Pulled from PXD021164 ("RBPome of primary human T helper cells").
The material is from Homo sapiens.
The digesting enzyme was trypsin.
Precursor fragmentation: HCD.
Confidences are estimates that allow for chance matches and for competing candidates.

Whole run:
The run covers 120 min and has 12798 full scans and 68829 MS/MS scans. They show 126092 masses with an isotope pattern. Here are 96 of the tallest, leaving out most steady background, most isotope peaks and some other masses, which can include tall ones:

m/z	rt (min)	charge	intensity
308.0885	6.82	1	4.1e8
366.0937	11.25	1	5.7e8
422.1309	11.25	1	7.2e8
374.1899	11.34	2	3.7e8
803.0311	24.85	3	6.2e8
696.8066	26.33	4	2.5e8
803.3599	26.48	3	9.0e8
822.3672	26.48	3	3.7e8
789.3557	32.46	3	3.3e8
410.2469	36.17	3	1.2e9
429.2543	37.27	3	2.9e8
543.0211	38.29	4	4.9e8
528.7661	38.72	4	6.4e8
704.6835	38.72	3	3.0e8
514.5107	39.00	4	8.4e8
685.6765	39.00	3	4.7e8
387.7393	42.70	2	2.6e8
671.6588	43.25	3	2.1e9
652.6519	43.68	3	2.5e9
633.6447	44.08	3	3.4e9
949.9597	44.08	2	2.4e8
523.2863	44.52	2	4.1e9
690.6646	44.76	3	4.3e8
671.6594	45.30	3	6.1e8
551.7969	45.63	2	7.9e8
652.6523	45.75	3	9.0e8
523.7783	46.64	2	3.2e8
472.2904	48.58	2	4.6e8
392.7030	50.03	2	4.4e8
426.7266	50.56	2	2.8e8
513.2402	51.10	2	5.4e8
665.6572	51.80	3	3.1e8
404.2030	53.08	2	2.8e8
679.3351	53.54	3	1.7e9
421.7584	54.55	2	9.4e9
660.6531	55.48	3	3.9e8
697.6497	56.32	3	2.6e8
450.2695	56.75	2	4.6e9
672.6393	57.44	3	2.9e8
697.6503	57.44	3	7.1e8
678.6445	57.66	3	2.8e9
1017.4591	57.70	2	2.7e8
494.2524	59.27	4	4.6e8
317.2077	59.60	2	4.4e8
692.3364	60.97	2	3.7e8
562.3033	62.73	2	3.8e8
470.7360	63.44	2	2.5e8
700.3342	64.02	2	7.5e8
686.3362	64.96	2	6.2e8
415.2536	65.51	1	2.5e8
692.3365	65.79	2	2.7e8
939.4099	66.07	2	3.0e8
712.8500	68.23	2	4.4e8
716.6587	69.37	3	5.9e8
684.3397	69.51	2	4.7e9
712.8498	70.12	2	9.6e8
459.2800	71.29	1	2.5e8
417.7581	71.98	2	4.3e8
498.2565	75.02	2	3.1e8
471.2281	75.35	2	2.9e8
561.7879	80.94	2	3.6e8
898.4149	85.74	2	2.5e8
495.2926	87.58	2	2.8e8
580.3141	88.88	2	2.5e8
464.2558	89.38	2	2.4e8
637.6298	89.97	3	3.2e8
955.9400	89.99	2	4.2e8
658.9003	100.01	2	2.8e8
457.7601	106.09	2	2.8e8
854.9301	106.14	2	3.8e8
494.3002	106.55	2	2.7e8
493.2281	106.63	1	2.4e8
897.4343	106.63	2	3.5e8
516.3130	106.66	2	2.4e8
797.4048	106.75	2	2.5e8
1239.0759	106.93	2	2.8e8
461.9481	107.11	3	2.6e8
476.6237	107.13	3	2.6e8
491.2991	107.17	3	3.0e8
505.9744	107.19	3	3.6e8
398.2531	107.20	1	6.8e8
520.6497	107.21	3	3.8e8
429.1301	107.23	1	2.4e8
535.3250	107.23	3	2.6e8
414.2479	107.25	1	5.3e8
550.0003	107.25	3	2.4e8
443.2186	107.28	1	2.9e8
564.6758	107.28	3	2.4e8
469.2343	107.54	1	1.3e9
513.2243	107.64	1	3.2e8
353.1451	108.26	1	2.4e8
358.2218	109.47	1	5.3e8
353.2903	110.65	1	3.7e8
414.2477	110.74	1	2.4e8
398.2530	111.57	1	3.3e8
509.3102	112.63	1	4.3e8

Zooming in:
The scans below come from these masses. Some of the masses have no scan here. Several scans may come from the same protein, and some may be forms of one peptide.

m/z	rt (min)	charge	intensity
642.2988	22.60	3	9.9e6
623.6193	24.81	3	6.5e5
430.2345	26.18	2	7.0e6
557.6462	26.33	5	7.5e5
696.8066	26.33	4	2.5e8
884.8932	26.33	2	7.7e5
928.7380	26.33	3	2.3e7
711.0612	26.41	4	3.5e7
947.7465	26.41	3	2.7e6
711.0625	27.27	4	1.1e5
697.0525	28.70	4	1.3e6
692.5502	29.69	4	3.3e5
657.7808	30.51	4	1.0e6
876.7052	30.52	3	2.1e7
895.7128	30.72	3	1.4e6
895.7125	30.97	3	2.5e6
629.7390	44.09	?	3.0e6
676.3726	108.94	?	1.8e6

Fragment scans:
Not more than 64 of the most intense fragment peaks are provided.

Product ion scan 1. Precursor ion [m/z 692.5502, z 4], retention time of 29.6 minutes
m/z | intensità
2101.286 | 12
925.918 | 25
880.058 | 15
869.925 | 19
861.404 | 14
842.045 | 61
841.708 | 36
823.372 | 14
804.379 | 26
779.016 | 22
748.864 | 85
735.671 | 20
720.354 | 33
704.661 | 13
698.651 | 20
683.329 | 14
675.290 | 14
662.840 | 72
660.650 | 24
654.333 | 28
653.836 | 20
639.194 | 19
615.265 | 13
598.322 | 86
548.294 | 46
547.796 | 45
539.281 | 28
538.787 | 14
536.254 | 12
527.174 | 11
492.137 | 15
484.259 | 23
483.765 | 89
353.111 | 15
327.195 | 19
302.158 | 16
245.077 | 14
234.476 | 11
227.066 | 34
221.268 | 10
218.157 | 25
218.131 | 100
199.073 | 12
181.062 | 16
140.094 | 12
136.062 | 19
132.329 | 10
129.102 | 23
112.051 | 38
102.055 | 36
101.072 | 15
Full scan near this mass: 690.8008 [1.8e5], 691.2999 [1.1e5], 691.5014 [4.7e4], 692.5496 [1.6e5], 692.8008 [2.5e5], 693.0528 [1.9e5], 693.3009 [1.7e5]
Annotated peaks: 101.072 imm. Q; 102.055 a1; 227.066 b2-H2O; 245.077 b2; 327.195 y5^2; 483.765 y8^2; 527.174 b5-H2O; 539.281 y9-NH3^2; 547.796 y9^2; 548.294 y9^2 isotope; 598.322 y10^2; 653.836 y11-H2O^2; 654.333 y11-H2O^2 isotope; 662.840 y11^2; 720.354 y12^2; 748.864 y13^2; 804.379 y14^2; 841.708 y22^3; 842.045 y22^3 isotope; 861.404 y15^2; 880.058 y23^3; 925.918 y16^2
Potential peptides:
* EDGNEEDKENQ(-nh3)GDETQGQQPPQRR (confidence 60%)
* EDGNEEDKEN(-nh3)QGDETQGQQPPQRR (confidence 10%)
From: Y-box-binding protein 1 (YBX1, P67809), if the peptide is right

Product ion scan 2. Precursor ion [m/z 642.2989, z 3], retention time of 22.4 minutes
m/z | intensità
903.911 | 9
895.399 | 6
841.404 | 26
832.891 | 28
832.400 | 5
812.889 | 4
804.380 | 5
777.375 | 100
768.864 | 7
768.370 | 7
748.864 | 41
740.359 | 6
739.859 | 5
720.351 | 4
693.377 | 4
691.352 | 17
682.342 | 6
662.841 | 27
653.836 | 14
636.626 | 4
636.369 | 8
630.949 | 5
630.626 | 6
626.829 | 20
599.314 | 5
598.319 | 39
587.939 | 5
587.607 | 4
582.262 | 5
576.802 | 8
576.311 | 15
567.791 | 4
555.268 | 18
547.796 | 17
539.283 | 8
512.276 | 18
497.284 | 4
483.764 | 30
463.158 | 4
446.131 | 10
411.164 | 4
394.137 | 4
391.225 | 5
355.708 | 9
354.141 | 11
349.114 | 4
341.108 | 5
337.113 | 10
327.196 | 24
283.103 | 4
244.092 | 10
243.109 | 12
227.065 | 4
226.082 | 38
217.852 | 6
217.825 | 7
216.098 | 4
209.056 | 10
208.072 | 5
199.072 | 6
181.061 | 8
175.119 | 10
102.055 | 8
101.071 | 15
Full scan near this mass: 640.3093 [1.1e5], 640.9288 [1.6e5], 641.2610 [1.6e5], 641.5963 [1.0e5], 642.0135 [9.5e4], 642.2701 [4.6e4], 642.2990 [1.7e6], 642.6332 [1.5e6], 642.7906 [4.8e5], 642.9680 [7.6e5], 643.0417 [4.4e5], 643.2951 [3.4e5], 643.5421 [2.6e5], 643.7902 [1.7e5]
Annotated peaks: 101.071 imm. Q; 102.055 a1; 175.119 y1; 216.098 a2; 226.082 b2-H2O; 227.065 b2-NH3; 243.109 int. NQ; 244.092 b2; 327.196 y5^2; 354.141 b3-H2O; 391.225 y6^2; 411.164 b4-H2O; 483.764 y8^2; 539.283 y9-NH3^2; 547.796 y9^2; 598.319 y10^2; 636.626 precursor-NH3^3; 682.342 y11-H2O^2; 691.352 y11^2; 739.859 y12-H2O^2; 740.359 y12-H2O^2 isotope; 748.864 y12^2; 768.370 y13-H2O^2; 768.864 y13-NH3^2; 777.375 y13^2; 832.400 y14-H2O^2; 832.891 y14-NH3^2; 841.404 y14^2
Potential peptides:
* ENQGDE(cam)TQGQQPPQRR (confidence 35%)
* ENQGD(cam)ETQGQQPPQRR (confidence 35%)
From: Y-box-binding protein 1 (YBX1, P67809), if the peptide is right

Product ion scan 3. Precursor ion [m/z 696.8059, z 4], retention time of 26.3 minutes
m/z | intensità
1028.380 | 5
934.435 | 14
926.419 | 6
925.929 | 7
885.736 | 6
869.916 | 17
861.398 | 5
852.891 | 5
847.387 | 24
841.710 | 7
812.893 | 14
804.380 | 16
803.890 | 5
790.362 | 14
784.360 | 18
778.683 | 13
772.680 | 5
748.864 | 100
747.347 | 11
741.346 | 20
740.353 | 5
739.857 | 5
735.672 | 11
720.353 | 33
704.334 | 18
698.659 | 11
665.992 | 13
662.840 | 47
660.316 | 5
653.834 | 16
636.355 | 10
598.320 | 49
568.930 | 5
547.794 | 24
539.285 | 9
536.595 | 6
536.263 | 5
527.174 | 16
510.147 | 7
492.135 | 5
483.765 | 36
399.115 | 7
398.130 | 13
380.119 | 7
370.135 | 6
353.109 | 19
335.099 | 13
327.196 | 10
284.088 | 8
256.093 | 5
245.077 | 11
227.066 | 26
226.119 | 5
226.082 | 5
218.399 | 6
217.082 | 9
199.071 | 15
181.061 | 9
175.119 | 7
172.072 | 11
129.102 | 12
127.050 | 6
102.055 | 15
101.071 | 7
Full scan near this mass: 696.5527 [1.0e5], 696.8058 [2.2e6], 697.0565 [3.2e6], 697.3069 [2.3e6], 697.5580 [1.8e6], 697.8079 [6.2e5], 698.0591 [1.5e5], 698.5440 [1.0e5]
Annotated peaks: 101.071 imm. Q; 102.055 a1; 172.072 int. GN; 175.119 y1; 217.082 a2; 226.119 int. QP; 227.066 b2-H2O; 245.077 b2; 284.088 b3-H2O; 327.196 y5^2; 398.130 b4-H2O; 399.115 b4-NH3; 483.765 y8^2; 527.174 b5-H2O; 539.285 y9-NH3^2; 547.794 y9^2; 598.320 y10^2; 636.355 y5-NH3; 653.834 y11-H2O^2; 662.840 y11^2; 665.992 y17^3; 704.334 y18^3; 720.353 y12^2; 739.857 y13-H2O^2; 740.353 y13-NH3^2; 747.347 y19^3; 748.864 y13^2; 790.362 y20^3; 803.890 y14-H2O^2; 804.380 y14-NH3^2; 812.893 y14^2; 847.387 y22^3; 861.398 y15-NH3^2; 869.916 y15^2; 925.929 y16-NH3^2; 934.435 y16^2; 1028.380 b9-H2O
Potential peptides:
* EDGNEEDKENQGDETQGQQPPQRR (confidence 99%)
From: Y-box-binding protein 1 (YBX1, P67809)

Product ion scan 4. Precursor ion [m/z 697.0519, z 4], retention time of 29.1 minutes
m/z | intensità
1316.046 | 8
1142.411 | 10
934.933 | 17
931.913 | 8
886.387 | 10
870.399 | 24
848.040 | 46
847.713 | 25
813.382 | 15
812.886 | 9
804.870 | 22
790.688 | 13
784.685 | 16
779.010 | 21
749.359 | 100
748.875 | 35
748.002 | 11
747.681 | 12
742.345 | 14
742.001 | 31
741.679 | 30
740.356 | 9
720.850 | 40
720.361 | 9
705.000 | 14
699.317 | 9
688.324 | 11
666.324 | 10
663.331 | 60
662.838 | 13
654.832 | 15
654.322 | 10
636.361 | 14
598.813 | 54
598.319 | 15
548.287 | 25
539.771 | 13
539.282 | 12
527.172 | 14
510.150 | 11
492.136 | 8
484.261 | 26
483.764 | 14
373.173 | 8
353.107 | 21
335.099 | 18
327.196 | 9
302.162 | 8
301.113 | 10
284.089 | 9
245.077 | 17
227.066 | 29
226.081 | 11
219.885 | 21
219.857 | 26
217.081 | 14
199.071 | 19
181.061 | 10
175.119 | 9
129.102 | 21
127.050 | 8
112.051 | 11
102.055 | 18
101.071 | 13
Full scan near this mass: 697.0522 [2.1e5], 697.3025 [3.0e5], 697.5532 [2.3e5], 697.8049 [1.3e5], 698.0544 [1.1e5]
Annotated peaks: 101.071 imm. Q; 102.055 a1; 175.119 y1; 217.081 a2; 227.066 b2-H2O; 245.077 b2; 284.089 b3-H2O; 301.113 int. GNE; 327.196 y5^2; 373.173 int. EDK; 483.764 y8^2; 527.172 b5-H2O; 539.771 y9-NH3^2; 548.287 y9^2; 598.813 y10^2; 636.361 y5-NH3; 654.322 y11-H2O^2; 663.331 y11^2; 666.324 y17^3; 720.850 y12^2; 740.356 y13-H2O^2; 747.681 y19^3; 749.359 y13^2; 790.688 y20^3; 804.870 y14-NH3^2; 813.382 y14^2; 847.713 y22^3; 848.040 y22^3 isotope; 870.399 y15^2; 934.933 y16^2; 1142.411 b10-H2O
Potential peptides:
* EDGNEEDKENQGDETQ(deam)GQQPPQRR (confidence 45%)
* EDGNEEDKENQGDETQGQQ(deam)PPQRR (confidence 25%)
* EDGNEEDKENQGDETQGQ(deam)QPPQRR (confidence 25%)
From: Y-box-binding protein 1 (YBX1, P67809)

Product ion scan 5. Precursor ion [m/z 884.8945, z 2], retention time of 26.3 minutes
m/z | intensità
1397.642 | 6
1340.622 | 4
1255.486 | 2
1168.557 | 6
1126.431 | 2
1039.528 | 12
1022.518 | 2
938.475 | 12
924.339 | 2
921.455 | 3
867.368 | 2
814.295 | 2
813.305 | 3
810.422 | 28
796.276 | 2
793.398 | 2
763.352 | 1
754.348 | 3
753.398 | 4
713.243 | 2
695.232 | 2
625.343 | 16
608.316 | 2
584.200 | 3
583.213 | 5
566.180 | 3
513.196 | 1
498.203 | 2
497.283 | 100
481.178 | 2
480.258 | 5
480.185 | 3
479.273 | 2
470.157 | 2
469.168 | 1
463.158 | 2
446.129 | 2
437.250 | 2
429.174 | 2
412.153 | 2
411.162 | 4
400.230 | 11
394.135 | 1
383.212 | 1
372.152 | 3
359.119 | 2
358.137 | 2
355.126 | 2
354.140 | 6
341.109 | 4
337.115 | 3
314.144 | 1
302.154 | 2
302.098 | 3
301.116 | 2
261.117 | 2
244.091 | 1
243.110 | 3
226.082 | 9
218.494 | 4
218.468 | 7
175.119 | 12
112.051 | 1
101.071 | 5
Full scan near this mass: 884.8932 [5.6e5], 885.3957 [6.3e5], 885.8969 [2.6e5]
Annotated peaks: 101.071 imm. Q; 175.119 y1; 226.082 b2-H2O; 243.110 int. NQ; 244.091 b2; 302.098 int. D(cam)E; 314.144 int. QGQ; 341.109 int. GD(cam)E-H2O; 354.140 b3-H2O; 355.126 b3-NH3; 358.137 int. QGD(cam); 359.119 int. GD(cam)E; 372.152 b3; 400.230 y3; 411.162 b4-H2O; 429.174 b4; 479.273 y4-H2O; 480.258 y4-NH3; 497.283 y4; 583.213 b5-H2O; 584.200 b5-NH3; 608.316 y5-NH3; 625.343 y5; 713.243 b6-NH3; 753.398 y6; 754.348 y13-H2O^2; 763.352 y13^2; 793.398 y7-NH3; 810.422 y7; 813.305 b7-H2O; 921.455 y8-NH3; 938.475 y8; 1039.528 y9; 1126.431 b10-H2O; 1255.486 b11-NH3; 1340.622 y11; 1397.642 y12
Potential peptides:
* ENQGD(cam)ETQGQQPPQR (confidence 75%)
From: Y-box-binding protein 1 (YBX1, P67809), if the peptide is right

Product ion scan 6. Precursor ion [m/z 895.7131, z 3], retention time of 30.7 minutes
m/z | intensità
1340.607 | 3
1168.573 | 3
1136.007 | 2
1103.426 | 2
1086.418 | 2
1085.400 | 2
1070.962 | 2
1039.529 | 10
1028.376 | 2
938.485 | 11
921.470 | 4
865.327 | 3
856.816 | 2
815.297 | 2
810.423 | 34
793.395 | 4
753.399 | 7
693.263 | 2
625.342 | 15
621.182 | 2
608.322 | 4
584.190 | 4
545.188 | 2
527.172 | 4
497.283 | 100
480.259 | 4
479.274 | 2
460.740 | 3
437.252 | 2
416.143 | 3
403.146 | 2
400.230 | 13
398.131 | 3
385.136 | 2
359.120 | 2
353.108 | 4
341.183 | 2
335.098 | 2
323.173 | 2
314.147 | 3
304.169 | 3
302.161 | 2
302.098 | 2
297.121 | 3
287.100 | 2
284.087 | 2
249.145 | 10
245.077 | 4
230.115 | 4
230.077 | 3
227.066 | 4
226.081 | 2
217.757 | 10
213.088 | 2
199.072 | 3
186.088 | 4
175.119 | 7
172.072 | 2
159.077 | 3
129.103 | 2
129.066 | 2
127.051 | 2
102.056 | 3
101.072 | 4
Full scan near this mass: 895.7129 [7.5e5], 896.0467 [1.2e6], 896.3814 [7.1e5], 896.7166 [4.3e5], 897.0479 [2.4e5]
Annotated peaks: 101.072 imm. Q; 102.056 a1; 172.072 int. GN; 175.119 y1; 186.088 int. QG; 227.066 b2-H2O; 230.115 int. TQ; 245.077 b2; 249.145 y4^2; 284.087 b3-H2O; 287.100 int. DGN; 302.098 b3; 314.147 int. QGQ; 323.173 int. QPP; 398.131 b4-H2O; 400.230 y3; 403.146 int. GDET; 416.143 b4; 479.274 y4-H2O; 480.259 y4-NH3; 497.283 y4; 527.172 b5-H2O; 545.188 b5; 608.322 y5-NH3; 625.342 y5; 693.263 b12-NH3^2; 753.399 y6; 793.395 y7-NH3; 810.423 y7; 815.297 b14-NH3^2; 865.327 b15-H2O^2; 938.485 y8; 1039.529 y9; 1085.400 b9-H2O; 1086.418 b19-NH3^2; 1103.426 b9; 1168.573 y10; 1340.607 y12
Potential peptides:
* EDGNEE(cam)DKENQGDETQGQQPPQR (confidence 25%)
* EDGNEEDKE(cam)NQGDETQGQQPPQR (confidence 20%)
* EDGNEED(cam)KENQGDETQGQQPPQR (confidence 20%)
From: Y-box-binding protein 1 (YBX1, P67809), if the peptide is right

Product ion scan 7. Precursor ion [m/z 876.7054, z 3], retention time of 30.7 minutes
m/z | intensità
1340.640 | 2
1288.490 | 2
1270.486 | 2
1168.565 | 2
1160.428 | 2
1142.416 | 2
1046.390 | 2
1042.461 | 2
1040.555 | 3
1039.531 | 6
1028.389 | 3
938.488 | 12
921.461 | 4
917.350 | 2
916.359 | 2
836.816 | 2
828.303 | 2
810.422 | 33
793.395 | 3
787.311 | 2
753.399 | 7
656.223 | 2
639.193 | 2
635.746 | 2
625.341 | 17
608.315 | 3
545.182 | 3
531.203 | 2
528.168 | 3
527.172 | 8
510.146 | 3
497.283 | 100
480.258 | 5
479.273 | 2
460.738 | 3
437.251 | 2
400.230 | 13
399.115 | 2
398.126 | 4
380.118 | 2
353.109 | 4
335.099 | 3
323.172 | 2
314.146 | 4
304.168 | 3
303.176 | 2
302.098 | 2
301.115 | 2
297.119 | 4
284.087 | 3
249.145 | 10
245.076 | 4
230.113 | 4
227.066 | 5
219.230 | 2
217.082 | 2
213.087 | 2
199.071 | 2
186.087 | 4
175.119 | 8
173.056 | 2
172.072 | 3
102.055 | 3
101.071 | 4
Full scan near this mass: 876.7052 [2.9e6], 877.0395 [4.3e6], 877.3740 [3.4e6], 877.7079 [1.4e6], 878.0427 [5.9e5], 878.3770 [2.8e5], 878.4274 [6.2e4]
Against scan 3, the neutral mass is about 156.10 Da lighter. Shared peaks include that scan's b2 and y1. Shifted by that mass, divided by the ion's charge: that scan's y5^2 to 249.145 (y4^2 here).
Annotated peaks: 101.071 imm. Q; 102.055 a1; 172.072 int. GN; 173.056 int. DG; 175.119 y1; 186.087 int. QG; 217.082 a2; 227.066 b2-H2O; 230.113 int. TQ; 245.076 b2; 249.145 y4^2; 284.087 b3-H2O; 301.115 int. GNE; 302.098 b3; 303.176 y2; 314.146 int. QGQ; 323.172 int. QPP; 398.126 b4-H2O; 399.115 b4-NH3; 400.230 y3; 479.273 y4-H2O; 480.258 y4-NH3; 497.283 y4; 527.172 b5-H2O; 545.182 b5; 608.315 y5-NH3; 625.341 y5; 635.746 b11-H2O^2; 753.399 y6; 793.395 y7-NH3; 810.422 y7; 836.816 b15-H2O^2; 917.350 b8; 921.461 y8-NH3; 938.488 y8; 1028.389 b9-H2O; 1039.531 y9; 1042.461 y18^2; 1046.390 b9; 1142.416 b10-H2O; 1160.428 b10; 1168.565 y10; 1270.486 b11-H2O; 1288.490 b11
Potential peptides:
* EDGNEEDKENQGDETQGQQPPQR (confidence 99%)
From: Y-box-binding protein 1 (YBX1, P67809)

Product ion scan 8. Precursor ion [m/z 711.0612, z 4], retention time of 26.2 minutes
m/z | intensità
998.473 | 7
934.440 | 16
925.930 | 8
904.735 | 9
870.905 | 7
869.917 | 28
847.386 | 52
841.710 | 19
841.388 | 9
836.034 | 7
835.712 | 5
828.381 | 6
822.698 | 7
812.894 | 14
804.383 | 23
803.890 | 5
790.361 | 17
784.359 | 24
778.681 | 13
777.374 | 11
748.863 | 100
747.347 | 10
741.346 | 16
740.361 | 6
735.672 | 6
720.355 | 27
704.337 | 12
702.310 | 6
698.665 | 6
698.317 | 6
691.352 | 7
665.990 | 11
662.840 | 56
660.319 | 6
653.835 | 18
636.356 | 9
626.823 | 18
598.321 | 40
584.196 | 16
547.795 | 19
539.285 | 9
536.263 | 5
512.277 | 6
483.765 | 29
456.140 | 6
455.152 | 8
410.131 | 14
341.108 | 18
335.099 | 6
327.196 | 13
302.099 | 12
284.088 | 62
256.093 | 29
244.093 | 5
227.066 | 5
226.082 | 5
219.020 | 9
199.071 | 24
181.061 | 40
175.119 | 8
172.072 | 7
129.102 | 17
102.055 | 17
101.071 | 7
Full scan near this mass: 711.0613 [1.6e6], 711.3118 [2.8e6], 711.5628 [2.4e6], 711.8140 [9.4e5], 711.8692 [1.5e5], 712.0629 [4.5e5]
Annotated peaks: no ion series assigned
Potential peptides: no confident match

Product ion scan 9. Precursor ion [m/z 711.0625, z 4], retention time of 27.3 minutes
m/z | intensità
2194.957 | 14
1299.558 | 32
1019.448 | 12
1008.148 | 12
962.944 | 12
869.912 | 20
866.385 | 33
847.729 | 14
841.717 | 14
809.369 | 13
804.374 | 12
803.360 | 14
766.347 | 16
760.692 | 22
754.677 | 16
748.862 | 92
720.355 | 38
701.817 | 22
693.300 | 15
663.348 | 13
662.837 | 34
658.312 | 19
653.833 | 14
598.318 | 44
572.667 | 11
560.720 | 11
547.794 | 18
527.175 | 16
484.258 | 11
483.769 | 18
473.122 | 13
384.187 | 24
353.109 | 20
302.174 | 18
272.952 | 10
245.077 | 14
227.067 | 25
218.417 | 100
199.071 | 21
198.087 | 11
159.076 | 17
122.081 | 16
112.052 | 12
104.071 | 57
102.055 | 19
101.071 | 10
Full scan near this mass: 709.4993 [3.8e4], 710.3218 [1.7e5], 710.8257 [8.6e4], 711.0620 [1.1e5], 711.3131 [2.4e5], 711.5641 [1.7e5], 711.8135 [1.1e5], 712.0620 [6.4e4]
Annotated peaks: 101.071 imm. Q; 102.055 a1; 227.067 b2-H2O; 245.077 b2; 483.769 y8^2; 527.175 b5-H2O; 547.794 y9^2; 598.318 y10^2; 653.833 y11-H2O^2; 662.837 y11^2; 720.355 y12^2; 748.862 y13^2; 766.347 y19^3; 804.374 y14-NH3^2; 809.369 y20^3; 866.385 y22^3; 869.912 y15^2; 962.944 y16^2
Potential peptides:
* EDGNEEDKE(cam)NQGDETQGQQPPQRR (confidence 35%)
From: Y-box-binding protein 1 (YBX1, P67809), if the peptide is right

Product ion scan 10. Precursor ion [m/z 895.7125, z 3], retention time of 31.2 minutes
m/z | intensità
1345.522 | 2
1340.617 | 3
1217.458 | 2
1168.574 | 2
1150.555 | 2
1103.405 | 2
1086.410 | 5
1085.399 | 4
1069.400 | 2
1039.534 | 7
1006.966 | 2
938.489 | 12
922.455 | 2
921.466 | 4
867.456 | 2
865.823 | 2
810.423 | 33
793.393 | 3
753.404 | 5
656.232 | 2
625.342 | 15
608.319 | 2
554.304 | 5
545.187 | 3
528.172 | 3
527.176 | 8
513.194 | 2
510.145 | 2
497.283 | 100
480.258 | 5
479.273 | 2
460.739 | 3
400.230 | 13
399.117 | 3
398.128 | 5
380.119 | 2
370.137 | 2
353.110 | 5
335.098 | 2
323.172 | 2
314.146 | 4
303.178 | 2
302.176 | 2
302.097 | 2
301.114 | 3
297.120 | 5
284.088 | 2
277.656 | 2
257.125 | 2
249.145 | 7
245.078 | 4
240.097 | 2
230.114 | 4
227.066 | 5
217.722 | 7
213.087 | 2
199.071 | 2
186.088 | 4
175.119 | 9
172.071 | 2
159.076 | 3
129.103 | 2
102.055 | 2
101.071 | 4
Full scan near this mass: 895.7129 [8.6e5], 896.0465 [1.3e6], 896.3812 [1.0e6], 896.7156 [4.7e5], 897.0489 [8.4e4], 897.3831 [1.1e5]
Annotated peaks: 101.071 imm. Q; 102.055 a1; 172.071 int. GN; 175.119 y1; 186.088 int. QG; 227.066 b2-H2O; 230.114 int. TQ; 245.078 b2; 249.145 y4^2; 257.125 int. QQ; 284.088 b3-H2O; 301.114 int. GNE; 302.097 b3; 303.178 y2; 314.146 int. QGQ; 323.172 int. QPP; 398.128 b4-H2O; 399.117 b4-NH3; 400.230 y3; 479.273 y4-H2O; 480.258 y4-NH3; 497.283 y4; 527.176 b5-H2O; 545.187 b5; 608.319 y5-NH3; 625.342 y5; 753.404 y6; 793.393 y7-NH3; 810.423 y7; 865.823 b15-NH3^2; 921.466 y8-NH3; 938.489 y8; 1039.534 y9; 1085.399 b9-H2O; 1086.410 b19-NH3^2; 1103.405 b9; 1150.555 y10-H2O; 1168.574 y10; 1217.458 b10; 1340.617 y12; 1345.522 b11
Potential peptides:
* EDGNEE(cam)DKENQGDETQGQQPPQR (confidence 25%)
* EDGNEEDKE(cam)NQGDETQGQQPPQR (confidence 25%)
* EDGNEED(cam)KENQGDETQGQQPPQR (confidence 20%)
From: Y-box-binding protein 1 (YBX1, P67809), if the peptide is right

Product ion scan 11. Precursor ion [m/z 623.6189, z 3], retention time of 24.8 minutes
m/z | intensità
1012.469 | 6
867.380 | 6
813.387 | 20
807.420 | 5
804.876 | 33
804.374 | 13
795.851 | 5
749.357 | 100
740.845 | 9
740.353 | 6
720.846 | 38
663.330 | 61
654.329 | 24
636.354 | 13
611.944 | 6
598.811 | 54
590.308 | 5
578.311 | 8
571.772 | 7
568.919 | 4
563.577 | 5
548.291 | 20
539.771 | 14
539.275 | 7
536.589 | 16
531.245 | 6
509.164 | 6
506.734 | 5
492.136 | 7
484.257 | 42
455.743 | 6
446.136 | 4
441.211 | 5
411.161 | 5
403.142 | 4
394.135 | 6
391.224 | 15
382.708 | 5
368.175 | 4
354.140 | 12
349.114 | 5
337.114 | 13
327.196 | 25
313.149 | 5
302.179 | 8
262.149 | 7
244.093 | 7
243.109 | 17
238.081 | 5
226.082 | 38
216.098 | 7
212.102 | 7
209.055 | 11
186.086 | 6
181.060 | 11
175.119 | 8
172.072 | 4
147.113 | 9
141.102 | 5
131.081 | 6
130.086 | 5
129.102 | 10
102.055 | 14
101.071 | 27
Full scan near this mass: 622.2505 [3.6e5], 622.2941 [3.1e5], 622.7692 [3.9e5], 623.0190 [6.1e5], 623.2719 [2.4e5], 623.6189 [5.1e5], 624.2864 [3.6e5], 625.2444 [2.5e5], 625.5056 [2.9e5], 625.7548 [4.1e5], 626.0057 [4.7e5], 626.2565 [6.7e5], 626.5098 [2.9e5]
Annotated peaks: 101.071 imm. Q; 102.055 a1; 175.119 y1; 186.086 int. QG; 216.098 a2; 226.082 b2-H2O; 243.109 int. NQ; 244.093 b2; 327.196 y5^2; 354.140 b3-H2O; 382.708 y6-NH3^2; 391.224 y6^2; 403.142 int. GDET; 411.161 b4-H2O; 455.743 y7^2; 484.257 y8^2; 539.771 y9-NH3^2; 548.291 y9^2; 598.811 y10^2; 636.354 y5-NH3; 654.329 y11-H2O^2; 663.330 y11^2; 720.846 y12^2; 740.353 y13-H2O^2; 740.845 y13-NH3^2; 749.357 y13^2; 804.374 y14-H2O^2; 804.876 y14-NH3^2; 813.387 y14^2
Potential peptides:
* ENQGDETQGQ(deam)QPPQRR (confidence 85%)
* ENQGDETQGQQ(deam)PPQRR (confidence 15%)
From: Y-box-binding protein 1 (YBX1, P67809)

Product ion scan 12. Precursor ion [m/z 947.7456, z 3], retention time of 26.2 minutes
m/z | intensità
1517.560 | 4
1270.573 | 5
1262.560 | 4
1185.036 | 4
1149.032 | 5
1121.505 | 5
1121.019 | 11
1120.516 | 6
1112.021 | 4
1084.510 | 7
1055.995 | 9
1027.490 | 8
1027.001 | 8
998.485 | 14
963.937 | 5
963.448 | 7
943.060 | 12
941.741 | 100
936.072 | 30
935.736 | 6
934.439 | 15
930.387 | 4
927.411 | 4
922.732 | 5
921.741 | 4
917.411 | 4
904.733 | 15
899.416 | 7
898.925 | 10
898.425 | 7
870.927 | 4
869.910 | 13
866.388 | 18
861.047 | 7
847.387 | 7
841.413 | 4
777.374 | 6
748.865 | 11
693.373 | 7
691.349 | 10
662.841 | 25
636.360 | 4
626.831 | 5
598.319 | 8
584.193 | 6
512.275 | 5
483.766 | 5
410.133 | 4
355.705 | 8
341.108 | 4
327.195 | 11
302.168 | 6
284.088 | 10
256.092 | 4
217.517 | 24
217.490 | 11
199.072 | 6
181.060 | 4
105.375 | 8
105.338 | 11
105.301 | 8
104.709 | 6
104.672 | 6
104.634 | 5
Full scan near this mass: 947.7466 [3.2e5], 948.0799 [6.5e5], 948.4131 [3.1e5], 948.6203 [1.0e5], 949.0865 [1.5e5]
Annotated peaks: 284.088 b2-H2O; 327.195 y5^2; 341.108 b3-H2O; 483.766 y8^2; 584.193 b5-H2O; 598.319 y10^2; 636.360 y5-NH3; 662.841 y11^2; 748.865 y13^2; 847.387 y22^3; 869.910 y15^2; 904.733 y23^3; 934.439 y16^2; 941.741 precursor-H2O^3; 998.485 y17^2; 1055.995 y18^2; 1120.516 y19^2; 1121.019 y19^2 isotope; 1185.036 y20^2; 1270.573 y22^2; 1517.560 b13
Potential peptides:
* ED(cam)GNEEDKENQGDETQGQQPPQRR (confidence 30%)
* E(cam)DGNEEDKENQGDETQGQQPPQRR (confidence 30%)
* (cam)-EDGNEEDKENQGDETQGQQPPQRR (confidence 15%)
From: Y-box-binding protein 1 (YBX1, P67809), if the peptide is right

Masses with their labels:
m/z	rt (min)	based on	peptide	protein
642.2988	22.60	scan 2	ENQGDE(cam)TQGQQPPQRR (only a guess)	YBX1, if the peptide is right
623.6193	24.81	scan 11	ENQGDETQGQ(deam)QPPQRR (site uncertain)	YBX1
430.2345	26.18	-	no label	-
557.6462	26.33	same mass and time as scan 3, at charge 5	EDGNEEDKENQGDETQGQQPPQRR	YBX1
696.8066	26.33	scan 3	EDGNEEDKENQGDETQGQQPPQRR	YBX1
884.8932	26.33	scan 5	ENQGD(cam)ETQGQQPPQR (uncertain)	YBX1, if the peptide is right
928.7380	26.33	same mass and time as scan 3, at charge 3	EDGNEEDKENQGDETQGQQPPQRR	YBX1
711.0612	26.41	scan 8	no label	-
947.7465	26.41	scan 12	ED(cam)GNEEDKENQGDETQGQQPPQRR (only a guess)	YBX1, if the peptide is right
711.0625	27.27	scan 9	EDGNEEDKE(cam)NQGDETQGQQPPQRR (only a guess)	YBX1, if the peptide is right
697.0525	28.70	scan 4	EDGNEEDKENQGDETQ(deam)GQQPPQRR (site uncertain)	YBX1
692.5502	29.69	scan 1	EDGNEEDKENQ(-nh3)GDETQGQQPPQRR (uncertain)	YBX1, if the peptide is right
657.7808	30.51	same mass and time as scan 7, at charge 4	EDGNEEDKENQGDETQGQQPPQR	YBX1
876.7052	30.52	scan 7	EDGNEEDKENQGDETQGQQPPQR	YBX1
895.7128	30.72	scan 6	EDGNEE(cam)DKENQGDETQGQQPPQR (only a guess)	YBX1, if the peptide is right
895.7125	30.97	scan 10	EDGNEE(cam)DKENQGDETQGQQPPQR (only a guess)	YBX1, if the peptide is right
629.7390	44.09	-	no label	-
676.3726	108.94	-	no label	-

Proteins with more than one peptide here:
- Scans 3, 4, 7 and 11: 3 peptides of Y-box-binding protein 1 (YBX1, P67809). These scans cover residues 257-280 of its 324 residues. Scans 1, 2, 5, 6, 9, 10 and 12 may belong here too.